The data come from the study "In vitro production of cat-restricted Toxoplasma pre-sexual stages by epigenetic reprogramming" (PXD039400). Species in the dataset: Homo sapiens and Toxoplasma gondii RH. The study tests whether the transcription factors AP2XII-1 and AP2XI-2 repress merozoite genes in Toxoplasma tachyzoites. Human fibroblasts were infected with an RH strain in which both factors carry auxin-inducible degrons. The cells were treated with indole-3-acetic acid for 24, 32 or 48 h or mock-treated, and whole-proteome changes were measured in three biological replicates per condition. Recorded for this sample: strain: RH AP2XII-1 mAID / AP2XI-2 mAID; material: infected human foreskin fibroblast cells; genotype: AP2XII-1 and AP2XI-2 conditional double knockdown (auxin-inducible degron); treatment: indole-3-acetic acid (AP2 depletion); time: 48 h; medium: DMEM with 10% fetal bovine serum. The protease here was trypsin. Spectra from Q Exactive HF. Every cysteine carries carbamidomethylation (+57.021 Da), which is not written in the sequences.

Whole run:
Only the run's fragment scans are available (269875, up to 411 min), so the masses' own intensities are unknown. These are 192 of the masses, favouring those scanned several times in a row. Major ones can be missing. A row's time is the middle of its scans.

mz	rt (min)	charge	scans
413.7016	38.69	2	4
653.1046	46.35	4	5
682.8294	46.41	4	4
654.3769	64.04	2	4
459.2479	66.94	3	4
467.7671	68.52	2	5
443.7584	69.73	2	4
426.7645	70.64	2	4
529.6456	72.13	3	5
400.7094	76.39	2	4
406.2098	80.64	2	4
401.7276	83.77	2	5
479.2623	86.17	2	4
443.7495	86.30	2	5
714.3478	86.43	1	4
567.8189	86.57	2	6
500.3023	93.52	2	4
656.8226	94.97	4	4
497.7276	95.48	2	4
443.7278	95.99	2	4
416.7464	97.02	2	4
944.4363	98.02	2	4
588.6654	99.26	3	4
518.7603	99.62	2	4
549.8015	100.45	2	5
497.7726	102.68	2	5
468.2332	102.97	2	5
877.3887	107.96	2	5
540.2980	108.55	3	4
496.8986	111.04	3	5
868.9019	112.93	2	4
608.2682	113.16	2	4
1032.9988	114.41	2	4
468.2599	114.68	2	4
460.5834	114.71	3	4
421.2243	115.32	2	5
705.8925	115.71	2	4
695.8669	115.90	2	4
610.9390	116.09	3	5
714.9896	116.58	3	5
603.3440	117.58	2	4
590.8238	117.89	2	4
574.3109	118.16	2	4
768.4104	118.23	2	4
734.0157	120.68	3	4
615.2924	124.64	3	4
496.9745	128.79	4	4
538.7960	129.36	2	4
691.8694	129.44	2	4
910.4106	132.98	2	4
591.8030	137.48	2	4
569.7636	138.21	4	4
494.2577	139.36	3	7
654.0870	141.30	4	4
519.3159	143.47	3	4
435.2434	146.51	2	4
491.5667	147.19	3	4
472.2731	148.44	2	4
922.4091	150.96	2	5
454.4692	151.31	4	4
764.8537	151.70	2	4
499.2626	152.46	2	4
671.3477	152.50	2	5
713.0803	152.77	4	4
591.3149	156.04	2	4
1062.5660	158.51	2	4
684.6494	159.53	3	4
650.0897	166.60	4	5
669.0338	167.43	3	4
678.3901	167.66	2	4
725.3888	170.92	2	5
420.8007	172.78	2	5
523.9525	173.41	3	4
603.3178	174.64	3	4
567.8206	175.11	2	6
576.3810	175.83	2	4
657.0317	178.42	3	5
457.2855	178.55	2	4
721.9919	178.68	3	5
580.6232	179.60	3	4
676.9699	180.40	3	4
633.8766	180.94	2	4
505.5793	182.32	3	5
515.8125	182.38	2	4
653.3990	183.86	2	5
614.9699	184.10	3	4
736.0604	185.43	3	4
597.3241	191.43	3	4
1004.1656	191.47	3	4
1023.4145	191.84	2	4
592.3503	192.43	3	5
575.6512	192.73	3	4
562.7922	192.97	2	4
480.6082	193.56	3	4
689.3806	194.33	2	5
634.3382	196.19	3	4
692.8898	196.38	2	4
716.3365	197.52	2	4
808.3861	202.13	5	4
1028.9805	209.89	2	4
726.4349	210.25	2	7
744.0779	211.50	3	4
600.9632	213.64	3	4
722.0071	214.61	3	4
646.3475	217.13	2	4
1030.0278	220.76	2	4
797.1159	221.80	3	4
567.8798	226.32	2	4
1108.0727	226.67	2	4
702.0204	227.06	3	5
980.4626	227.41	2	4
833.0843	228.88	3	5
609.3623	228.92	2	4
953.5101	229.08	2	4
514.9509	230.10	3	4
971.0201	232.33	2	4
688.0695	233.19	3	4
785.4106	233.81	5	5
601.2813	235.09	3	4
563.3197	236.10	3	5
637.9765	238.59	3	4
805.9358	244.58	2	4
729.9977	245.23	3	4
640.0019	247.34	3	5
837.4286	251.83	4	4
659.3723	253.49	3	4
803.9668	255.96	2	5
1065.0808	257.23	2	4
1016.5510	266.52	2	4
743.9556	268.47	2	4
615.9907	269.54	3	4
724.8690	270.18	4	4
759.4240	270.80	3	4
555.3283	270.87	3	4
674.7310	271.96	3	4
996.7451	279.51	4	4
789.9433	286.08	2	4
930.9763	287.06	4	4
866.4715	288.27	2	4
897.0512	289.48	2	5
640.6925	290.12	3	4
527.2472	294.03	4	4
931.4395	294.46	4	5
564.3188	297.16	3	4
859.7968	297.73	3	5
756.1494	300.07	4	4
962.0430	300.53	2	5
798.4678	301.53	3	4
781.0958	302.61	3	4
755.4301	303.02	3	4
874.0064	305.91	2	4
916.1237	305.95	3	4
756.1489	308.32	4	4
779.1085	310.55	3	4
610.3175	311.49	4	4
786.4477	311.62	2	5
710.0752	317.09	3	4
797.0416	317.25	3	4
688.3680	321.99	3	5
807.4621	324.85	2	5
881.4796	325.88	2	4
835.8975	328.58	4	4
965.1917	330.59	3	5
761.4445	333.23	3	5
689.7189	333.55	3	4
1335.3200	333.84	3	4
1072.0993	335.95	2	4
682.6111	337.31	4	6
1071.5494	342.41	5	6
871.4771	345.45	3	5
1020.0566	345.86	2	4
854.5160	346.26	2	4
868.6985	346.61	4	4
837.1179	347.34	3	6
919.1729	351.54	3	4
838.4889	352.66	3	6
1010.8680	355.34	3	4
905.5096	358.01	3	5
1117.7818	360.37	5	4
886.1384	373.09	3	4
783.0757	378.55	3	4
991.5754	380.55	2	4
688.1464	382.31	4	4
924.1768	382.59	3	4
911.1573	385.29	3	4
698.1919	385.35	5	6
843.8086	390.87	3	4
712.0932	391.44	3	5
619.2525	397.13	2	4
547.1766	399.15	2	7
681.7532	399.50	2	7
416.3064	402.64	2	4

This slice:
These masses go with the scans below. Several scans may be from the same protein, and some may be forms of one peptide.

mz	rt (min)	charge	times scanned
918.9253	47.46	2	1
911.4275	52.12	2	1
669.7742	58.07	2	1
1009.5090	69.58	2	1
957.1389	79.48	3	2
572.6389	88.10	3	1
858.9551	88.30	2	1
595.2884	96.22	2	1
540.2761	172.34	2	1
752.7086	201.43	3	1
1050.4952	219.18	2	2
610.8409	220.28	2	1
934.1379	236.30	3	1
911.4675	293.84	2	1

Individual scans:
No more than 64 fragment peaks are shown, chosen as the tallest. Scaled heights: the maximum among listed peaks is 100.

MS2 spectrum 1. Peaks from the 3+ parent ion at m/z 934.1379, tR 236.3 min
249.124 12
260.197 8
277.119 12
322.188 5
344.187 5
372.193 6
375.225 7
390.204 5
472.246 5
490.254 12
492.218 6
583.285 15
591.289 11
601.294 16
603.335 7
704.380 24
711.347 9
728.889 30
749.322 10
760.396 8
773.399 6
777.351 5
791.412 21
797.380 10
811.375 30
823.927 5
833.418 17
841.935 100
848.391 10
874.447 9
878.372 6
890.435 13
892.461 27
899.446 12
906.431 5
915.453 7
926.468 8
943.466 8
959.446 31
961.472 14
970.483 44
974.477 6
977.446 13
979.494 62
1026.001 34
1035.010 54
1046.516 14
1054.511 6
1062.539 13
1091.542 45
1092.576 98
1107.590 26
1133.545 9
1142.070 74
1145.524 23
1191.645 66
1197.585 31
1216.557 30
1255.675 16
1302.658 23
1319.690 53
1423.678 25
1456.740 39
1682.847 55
Top candidate: EFLQTLEAADPEHQVLSTSTLDDLK (0.99)
Fragment annotation:
841.94 y15++
1092.58 y10
1142.07 y21++
1191.65 y11
979.49 y9
1682.85 y15
1035.01 y19++
1319.69 y12
1091.54 y20++
970.48 y18++
1456.74 y13
1026.00 y19-H2O++
1197.59 b11-H2O
728.89 y13++
892.46 y8
704.38 y6
1302.66 y12-NH3
791.41 y7
833.42 y15-NH3++
601.29 b5-H2O
961.47 y9-H2O
890.44 y16-H2O++
277.12 b2
899.45 y16++
249.12 a2
490.25 y4
591.29 internal PEHQV
1133.55 y21-NH3++
874.45 y8-H2O
260.20 y2
603.34 y5
915.45 b8-NH3
375.23 y3
372.19 b3-H2O
492.22 internal PEHQ
773.40 y7-H2O
472.25 y4-H2O
344.19 y6-NH3++
390.20 b3

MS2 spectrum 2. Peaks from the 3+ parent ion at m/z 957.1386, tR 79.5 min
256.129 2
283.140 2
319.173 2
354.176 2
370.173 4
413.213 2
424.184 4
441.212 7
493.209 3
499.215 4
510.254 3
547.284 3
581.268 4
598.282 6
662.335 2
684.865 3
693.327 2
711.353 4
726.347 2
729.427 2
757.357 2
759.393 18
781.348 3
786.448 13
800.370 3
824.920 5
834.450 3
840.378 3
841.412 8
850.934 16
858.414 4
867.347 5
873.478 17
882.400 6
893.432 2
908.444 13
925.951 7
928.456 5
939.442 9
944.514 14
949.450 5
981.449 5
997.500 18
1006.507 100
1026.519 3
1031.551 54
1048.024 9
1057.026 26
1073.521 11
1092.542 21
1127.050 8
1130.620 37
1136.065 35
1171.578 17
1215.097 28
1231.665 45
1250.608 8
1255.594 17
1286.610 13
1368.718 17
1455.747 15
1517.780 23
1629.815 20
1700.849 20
Top candidate: SPANASASATPVDASSSHTVSASGPSSLLGR (0.99)
Fragment annotation:
1006.51 y21++
1031.55 y11
1231.67 y13
1130.62 y12
1136.07 y24++
1215.10 y26++
1057.03 y22++
1092.54 y23++
1700.85 y18
1629.82 y17
997.50 y21-H2O++
1171.58 y25++
873.48 y9
1368.72 y14
850.93 y18++
1455.75 y15
944.51 y10
908.44 y19++
786.45 y8
1048.02 y22-H2O++
1127.05 y24-H2O++
1250.61 y27++
441.21 b5
949.45 y20-NH3++
370.17 b4
581.27 b7-H2O
424.18 b5-NH3
840.38 b10-H2O
684.87 y14++
729.43 y7
757.36 b9
413.21 a5
354.18 internal PANA
256.13 b3
283.14 internal PAN

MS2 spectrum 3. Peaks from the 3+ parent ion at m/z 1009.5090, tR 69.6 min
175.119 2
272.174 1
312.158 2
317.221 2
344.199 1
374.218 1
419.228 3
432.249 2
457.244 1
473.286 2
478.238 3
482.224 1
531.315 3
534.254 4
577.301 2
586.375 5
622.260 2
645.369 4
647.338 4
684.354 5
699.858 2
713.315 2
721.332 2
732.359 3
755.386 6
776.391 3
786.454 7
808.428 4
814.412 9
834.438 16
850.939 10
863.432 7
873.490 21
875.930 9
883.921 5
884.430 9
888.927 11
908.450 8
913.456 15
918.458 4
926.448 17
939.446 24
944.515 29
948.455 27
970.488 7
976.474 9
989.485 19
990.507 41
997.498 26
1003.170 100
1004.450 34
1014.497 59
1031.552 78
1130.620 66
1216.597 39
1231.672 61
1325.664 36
Top candidate: RSPANASASATPVDASSSHTVSASGPSSLLGR with an M+1 precursor (0.90)
Fragment annotation:
1003.17 prec-H2O+++
1031.55 y11
1130.62 y12
1231.67 y13
1014.50 b11
1325.66 b14
944.52 y10
948.46 b20++
997.50 y21-H2O++
939.45 b20-H2O++
873.49 y9
989.49 b21-NH3++
913.46 b10
888.93 b19-H2O++
850.94 y18++
908.45 y19++
786.45 y8
755.39 b8
684.35 b7
312.16 internal PVD
175.12 y1

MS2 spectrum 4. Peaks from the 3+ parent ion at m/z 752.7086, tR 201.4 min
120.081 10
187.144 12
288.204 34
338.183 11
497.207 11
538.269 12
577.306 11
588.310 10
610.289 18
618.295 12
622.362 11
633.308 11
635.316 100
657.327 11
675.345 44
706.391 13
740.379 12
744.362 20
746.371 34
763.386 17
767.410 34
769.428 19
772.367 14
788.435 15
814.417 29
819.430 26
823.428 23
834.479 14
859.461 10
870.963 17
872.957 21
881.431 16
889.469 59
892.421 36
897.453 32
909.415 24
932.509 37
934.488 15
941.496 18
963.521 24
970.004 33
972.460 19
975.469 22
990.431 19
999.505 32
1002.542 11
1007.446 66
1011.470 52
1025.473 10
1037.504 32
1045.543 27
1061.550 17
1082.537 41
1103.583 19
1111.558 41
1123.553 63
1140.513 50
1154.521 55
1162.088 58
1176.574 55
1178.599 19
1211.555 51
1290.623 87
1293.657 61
Top candidate: RVPEGLDEDEAFEFAQLYK (0.65)
Fragment annotation:
1011.47 b9
1211.56 b11
1140.51 b10
767.41 b7
1045.54 y8
769.43 y6
881.43 y7-NH3
622.36 y5
120.08 imm F

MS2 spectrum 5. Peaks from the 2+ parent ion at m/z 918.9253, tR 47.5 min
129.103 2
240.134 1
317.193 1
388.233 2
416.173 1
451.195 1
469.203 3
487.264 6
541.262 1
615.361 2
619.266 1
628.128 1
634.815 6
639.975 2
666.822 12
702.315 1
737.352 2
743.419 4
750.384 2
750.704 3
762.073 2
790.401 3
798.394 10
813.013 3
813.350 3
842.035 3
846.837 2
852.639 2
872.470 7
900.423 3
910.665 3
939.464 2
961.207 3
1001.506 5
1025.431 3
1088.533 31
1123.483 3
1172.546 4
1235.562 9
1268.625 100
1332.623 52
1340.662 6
Top candidate: TSSGTAPM[Oxidation]SEEQQVAAAR (0.99)
Fragment annotation:
1268.63 y12-CH4SO
1332.62 y12
1088.53 y10
666.82 y12++
1235.56 y11
872.47 y8
634.82 y12-CH4SO++
1001.51 y9
743.42 y7
388.23 y4
615.36 y6
416.17 b5-H2O
317.19 y3

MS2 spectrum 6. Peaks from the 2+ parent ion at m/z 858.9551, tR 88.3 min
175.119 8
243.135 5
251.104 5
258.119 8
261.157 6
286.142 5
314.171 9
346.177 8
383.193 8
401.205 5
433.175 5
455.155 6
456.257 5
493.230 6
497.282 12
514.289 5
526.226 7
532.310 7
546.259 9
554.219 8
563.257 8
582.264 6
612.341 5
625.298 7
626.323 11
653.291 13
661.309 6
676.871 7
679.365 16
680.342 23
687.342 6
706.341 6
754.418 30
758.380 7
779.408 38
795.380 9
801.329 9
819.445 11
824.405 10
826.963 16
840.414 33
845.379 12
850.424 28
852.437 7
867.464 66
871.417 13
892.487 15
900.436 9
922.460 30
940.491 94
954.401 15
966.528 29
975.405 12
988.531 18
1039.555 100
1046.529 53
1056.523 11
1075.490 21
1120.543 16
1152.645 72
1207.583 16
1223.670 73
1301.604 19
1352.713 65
Top candidate: YSIEALVADKEHVNK with an M+1 precursor (0.99)
Fragment annotation:
1039.56 y9
940.49 y8
1223.67 y11
1152.65 y10
1352.71 y12
754.42 y6
922.46 y8-H2O
497.28 y4
626.32 y5
314.17 internal IEA
546.26 b5-H2O
346.18 b3-H2O
676.87 y12++
852.44 y7-NH3
261.16 y2
493.23 b4
286.14 internal VAD
251.10 b2
401.21 internal SIEA
243.14 internal IE
612.34 y11++

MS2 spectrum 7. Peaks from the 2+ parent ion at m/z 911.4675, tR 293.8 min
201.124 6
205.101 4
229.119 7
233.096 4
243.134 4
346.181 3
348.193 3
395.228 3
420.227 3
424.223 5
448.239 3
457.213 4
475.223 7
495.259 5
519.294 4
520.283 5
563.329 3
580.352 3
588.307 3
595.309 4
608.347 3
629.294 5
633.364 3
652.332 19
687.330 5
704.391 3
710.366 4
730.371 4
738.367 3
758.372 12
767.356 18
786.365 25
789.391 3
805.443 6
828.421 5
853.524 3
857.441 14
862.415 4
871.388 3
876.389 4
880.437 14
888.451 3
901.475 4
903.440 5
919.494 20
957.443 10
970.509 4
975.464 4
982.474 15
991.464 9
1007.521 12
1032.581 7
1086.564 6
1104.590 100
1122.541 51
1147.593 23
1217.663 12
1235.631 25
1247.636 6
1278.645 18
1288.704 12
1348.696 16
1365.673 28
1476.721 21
Top candidate: DLVQSMDLNTALEMLK with an M+1 precursor (0.99)
Fragment annotation:
1365.67 y12
1147.59 y10
1476.72 y13-NH3
919.49 y8
1278.65 y11
229.12 b2
1032.58 y9
201.12 a2
805.44 y7
520.28 y4
901.48 y8-H2O
738.37 y13-H2O++
633.36 y5
704.39 y6

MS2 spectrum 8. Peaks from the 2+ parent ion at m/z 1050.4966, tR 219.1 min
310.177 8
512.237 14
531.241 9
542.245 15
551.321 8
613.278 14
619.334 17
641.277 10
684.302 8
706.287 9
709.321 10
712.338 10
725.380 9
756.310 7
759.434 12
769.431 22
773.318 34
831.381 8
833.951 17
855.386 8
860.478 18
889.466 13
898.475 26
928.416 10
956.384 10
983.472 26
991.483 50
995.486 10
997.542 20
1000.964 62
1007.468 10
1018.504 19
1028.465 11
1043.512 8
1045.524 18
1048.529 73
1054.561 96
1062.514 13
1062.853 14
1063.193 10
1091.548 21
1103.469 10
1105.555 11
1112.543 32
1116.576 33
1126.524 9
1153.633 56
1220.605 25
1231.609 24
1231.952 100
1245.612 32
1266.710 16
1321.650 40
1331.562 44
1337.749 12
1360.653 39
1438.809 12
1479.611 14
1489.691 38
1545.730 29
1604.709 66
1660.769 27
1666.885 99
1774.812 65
Top candidate: VPEGLDEDEAFEFAQLYK (0.99)
Fragment annotation:
1604.71 y13
1774.81 y15
1000.96 y17++
1331.56 b12
1360.65 y11
1489.69 y12
1116.58 y9
1245.61 y10
898.48 y7
769.43 y6
1045.52 y8
512.24 internal PEGLD
641.28 internal PEGLDE
551.32 y4
310.18 y2
855.39 b8

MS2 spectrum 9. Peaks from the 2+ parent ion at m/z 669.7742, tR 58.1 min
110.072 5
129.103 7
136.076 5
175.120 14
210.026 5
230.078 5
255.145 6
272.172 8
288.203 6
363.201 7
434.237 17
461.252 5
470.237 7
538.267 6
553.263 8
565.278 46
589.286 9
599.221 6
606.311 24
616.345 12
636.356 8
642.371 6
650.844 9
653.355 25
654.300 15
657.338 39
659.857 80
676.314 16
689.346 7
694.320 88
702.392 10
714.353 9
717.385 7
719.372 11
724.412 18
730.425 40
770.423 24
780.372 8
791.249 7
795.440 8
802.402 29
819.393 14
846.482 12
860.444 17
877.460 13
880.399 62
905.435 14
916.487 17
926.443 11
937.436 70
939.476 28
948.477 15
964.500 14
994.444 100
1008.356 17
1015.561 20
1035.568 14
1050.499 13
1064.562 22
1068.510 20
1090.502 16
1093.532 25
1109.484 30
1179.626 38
Top candidate: GGDDGGWEMATSR (0.99)
Fragment annotation:
994.44 y9
694.32 y6
880.40 y7
565.28 y5
434.24 y4
676.31 y6-H2O
175.12 y1
363.20 y3
230.08 b3

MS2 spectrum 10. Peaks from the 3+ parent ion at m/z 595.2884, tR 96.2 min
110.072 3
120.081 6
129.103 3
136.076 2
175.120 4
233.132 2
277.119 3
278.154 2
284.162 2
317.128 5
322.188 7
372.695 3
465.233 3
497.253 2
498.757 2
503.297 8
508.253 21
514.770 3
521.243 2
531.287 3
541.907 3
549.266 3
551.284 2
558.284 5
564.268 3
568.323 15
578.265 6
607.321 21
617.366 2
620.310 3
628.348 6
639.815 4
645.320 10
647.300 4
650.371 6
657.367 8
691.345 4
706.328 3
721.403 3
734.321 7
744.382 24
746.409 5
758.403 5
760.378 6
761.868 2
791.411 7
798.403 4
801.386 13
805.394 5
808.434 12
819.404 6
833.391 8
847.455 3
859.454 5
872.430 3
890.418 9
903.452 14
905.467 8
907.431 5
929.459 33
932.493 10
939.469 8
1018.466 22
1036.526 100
Top candidate: MGGGETSKPMSAFSALGR (0.90)
Fragment annotation:
1036.53 y10
808.43 y8
939.47 y9
503.30 y5
791.41 y8-NH3
650.37 y6
120.08 imm F
175.12 y1
798.40 y16++
721.40 y7
Likely co-fragmented peptide: QPFEYSVGQHVGEFR, 3+, precursor 593.96. Ions: y2 322.19, y4 508.25, y5 607.32, y6 744.38, y8 929.46

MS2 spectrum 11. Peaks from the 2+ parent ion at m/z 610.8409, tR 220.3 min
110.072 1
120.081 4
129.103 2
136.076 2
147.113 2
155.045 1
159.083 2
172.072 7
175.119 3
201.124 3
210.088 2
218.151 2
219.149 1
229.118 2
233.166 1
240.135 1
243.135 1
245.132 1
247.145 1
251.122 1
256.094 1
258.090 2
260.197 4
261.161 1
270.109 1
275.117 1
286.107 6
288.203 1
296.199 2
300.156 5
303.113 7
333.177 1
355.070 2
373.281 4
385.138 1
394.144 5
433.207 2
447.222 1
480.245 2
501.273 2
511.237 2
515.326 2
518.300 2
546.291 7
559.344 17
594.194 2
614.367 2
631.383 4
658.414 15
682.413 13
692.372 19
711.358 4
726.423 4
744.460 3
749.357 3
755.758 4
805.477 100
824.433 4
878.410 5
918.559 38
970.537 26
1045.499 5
Top candidate: GNMIFVGELLK (0.99)
Fragment annotation:
805.48 y7
918.56 y8
559.34 y5
658.41 y6
172.07 b2
303.11 b3
300.16 internal GEL
373.28 y3
120.08 imm F
260.20 y2
147.11 y1
433.21 internal FVGE
129.10 y1-H2O
247.15 internal FV
261.16 internal IF
245.13 internal MI
233.17 internal IF-CO
243.14 internal EL
155.05 b2-NH3
219.15 internal FV-CO
275.12 a3

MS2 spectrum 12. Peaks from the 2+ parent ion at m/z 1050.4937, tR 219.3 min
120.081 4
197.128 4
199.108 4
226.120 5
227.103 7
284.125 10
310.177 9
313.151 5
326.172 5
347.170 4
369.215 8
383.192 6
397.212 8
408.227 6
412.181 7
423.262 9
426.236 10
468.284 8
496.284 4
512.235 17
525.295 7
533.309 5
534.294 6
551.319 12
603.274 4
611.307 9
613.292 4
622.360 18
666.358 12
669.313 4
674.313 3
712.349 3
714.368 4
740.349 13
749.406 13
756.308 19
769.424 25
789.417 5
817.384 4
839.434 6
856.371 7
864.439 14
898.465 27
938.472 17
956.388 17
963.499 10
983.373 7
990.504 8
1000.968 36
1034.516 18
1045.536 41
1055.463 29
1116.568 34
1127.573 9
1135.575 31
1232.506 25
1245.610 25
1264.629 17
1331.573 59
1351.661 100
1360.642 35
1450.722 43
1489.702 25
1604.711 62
Same precursor as scan 8 and at about the same time. Shared peaks include that scan's y7, y8, y9, y10, y11, y12, y13 and y17++.
Top candidate: VPEGLDEDEAFEFAQLYK (0.99)
Fragment annotation:
1604.71 y13
1331.57 b12
1045.54 y8
1000.97 y17++
1360.64 y11
1116.57 y9
1055.46 b10
898.47 y7
769.42 y6
1245.61 y10
1489.70 y12
622.36 y5
512.24 internal PEGLD
740.35 b7
551.32 y4
284.13 internal PEG
611.31 b6
423.26 y3
310.18 y2
468.28 a5
227.10 internal PE
383.19 b4
534.29 y4-NH3
533.31 y4-H2O
326.17 b3
120.08 imm F
496.28 b5
199.11 internal PE-CO
347.17 internal FAQ
197.13 b2
712.35 a7

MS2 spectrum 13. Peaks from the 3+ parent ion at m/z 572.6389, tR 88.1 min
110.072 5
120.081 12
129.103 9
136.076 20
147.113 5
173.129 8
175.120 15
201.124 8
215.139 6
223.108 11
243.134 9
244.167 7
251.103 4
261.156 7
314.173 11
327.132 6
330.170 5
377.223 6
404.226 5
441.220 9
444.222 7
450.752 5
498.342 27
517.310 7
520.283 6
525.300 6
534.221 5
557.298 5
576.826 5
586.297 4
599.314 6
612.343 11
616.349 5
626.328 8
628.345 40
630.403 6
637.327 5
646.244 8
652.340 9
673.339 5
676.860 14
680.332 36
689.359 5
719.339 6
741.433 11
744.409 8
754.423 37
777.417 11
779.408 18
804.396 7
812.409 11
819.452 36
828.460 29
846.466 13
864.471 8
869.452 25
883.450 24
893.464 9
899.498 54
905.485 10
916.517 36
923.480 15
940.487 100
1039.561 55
Top candidate: YSIEALVADKEHVNK (0.99)
Fragment annotation:
940.49 y8
1039.56 y9
754.42 y6
869.45 y7
136.08 imm Y
676.86 y12++
612.34 y11++
223.11 a2
314.17 internal IEA
129.10 y1-H2O
626.33 y5
261.16 y2
520.28 y9++
576.83 y10++
147.11 y1
110.07 imm H
330.17 internal SIE
251.10 b2

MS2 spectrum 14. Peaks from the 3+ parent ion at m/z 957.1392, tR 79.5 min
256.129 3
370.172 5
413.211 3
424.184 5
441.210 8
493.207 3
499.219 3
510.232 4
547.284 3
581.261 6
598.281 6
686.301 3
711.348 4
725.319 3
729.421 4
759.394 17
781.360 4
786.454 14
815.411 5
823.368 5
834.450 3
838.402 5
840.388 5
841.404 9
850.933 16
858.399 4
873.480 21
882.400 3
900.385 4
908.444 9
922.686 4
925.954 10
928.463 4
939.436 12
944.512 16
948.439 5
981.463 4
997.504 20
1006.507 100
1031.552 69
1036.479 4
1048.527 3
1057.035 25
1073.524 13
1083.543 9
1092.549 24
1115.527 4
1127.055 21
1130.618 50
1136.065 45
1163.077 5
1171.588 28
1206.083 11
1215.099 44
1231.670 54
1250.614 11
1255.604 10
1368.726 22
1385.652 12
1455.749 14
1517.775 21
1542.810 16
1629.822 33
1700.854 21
The same precursor as scan 2 and at about the same time. The peaks in common include that scan's y19++, y21++, y22++, y23++, y24++, y25++, y26++ and y27++.
Top candidate: SPANASASATPVDASSSHTVSASGPSSLLGR (0.99)
Fragment annotation:
1006.51 y21++
1031.55 y11
1231.67 y13
1130.62 y12
1136.07 y24++
1215.10 y26++
1629.82 y17
1171.59 y25++
1057.04 y22++
1092.55 y23++
1368.73 y14
1700.85 y18
873.48 y9
1127.06 y24-H2O++
997.50 y21-H2O++
850.93 y18++
1542.81 y16
944.51 y10
1455.75 y15
786.45 y8
1250.61 y27++
1206.08 y26-H2O++
908.44 y19++
1083.54 y23-H2O++
441.21 b5
581.26 b7-H2O
370.17 b4
815.41 y17++
840.39 b10-H2O
1163.08 y25-NH3++
424.18 b5-NH3
729.42 y7
858.40 b10
510.23 b6-H2O
1048.53 y22-NH3++
686.30 b8
256.13 b3

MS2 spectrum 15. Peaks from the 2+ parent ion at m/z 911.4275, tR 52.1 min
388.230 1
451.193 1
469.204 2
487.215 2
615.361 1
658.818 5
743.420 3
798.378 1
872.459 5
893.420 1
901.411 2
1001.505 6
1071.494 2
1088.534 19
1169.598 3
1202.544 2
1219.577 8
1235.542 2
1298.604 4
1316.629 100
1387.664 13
Top candidate: TSSGTAPMSEEQQVAAAR with an M+1 precursor (0.99)
Fragment annotation:
1316.63 y12
1088.53 y10
1387.66 y13
1219.58 y11
1001.51 y9
872.46 y8
658.82 y12++
743.42 y7
487.22 b6-H2O
1202.54 y11-NH3
388.23 y4
615.36 y6

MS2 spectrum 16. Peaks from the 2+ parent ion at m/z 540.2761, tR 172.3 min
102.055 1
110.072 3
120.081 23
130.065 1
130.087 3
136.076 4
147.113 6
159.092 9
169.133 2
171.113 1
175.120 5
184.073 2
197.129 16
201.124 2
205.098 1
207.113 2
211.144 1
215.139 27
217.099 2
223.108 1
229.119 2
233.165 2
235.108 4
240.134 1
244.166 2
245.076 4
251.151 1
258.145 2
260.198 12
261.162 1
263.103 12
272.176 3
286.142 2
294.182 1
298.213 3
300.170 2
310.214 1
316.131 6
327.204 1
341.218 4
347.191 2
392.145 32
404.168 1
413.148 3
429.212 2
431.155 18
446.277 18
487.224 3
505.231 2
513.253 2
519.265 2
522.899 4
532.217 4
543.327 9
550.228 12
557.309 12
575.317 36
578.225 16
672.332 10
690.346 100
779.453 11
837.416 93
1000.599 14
Top candidate: EIFDEWLK (0.99)
Fragment annotation:
690.35 y5
837.42 y6
575.32 y4
392.15 internal FDE
215.14 a2
120.08 imm F
431.16 internal DEW
446.28 y3
578.23 internal FDEW
263.10 internal FD
260.20 y2
557.31 y4-H2O
672.33 y5-H2O
159.09 imm W
316.13 internal EW
147.11 y1
245.08 internal DE
235.11 internal FD-CO
272.18 internal WL-CO
487.22 b4-H2O
130.09 y1-NH3
413.15 internal DEW-H2O
233.17 internal IF-CO
429.21 internal EWL
505.23 b4
300.17 internal WL
261.16 internal IF
102.06 a1

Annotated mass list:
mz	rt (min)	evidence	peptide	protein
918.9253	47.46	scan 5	TSSGTAPM[Oxidation]SEEQQVAAAR	MIF4G domain-containing protein (A0A7J6K6T4)
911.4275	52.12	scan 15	TSSGTAPMSEEQQVAAAR with an M+1 precursor	MIF4G domain-containing protein (A0A7J6K6T4)
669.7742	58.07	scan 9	GGDDGGWEMATSR	MIF4G domain-containing protein (A0A7J6K6T4)
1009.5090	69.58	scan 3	RSPANASASATPVDASSSHTVSASGPSSLLGR with an M+1 precursor	MIF4G domain-containing protein (A0A7J6K6T4)
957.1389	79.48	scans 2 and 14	SPANASASATPVDASSSHTVSASGPSSLLGR	MIF4G domain-containing protein (A0A7J6K6T4)
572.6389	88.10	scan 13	YSIEALVADKEHVNK	MIF4G domain-containing protein (A0A7J6K6T4)
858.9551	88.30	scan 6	YSIEALVADKEHVNK with an M+1 precursor	MIF4G domain-containing protein (A0A7J6K6T4)
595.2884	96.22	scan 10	MGGGETSKPMSAFSALGR	MIF4G domain-containing protein (A0A7J6K6T4)
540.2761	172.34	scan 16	EIFDEWLK	MIF4G domain-containing protein (A0A7J6K6T4)
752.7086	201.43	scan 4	RVPEGLDEDEAFEFAQLYK (uncertain)	MIF4G domain-containing protein (A0A7J6K6T4), if the peptide is right
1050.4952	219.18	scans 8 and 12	VPEGLDEDEAFEFAQLYK	MIF4G domain-containing protein (A0A7J6K6T4)
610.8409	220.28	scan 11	GNMIFVGELLK	MIF4G domain-containing protein (A0A7J6K6T4)
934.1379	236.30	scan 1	EFLQTLEAADPEHQVLSTSTLDDLK	MIF4G domain-containing protein (A0A7J6K6T4)
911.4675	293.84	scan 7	DLVQSMDLNTALEMLK with an M+1 precursor	MIF4G domain-containing protein (A0A7J6K6T4)

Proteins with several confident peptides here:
- Scans 1, 2, 3, 5, 6, 7, 8, 9, 10, 11, 12, 13, 14, 15 and 16: 11 peptides of MIF4G domain-containing protein (TGRH88_082070, A0A7J6K6T4, Toxoplasma gondii). These scans cover residues 2192-2209, 2214-2224, 2367-2379, 2402-2419, 2448-2479, 2505-2522, 2527-2542, 2553-2575 and 2641-2665 of its 2668 residues. Scan 4 may belong here too.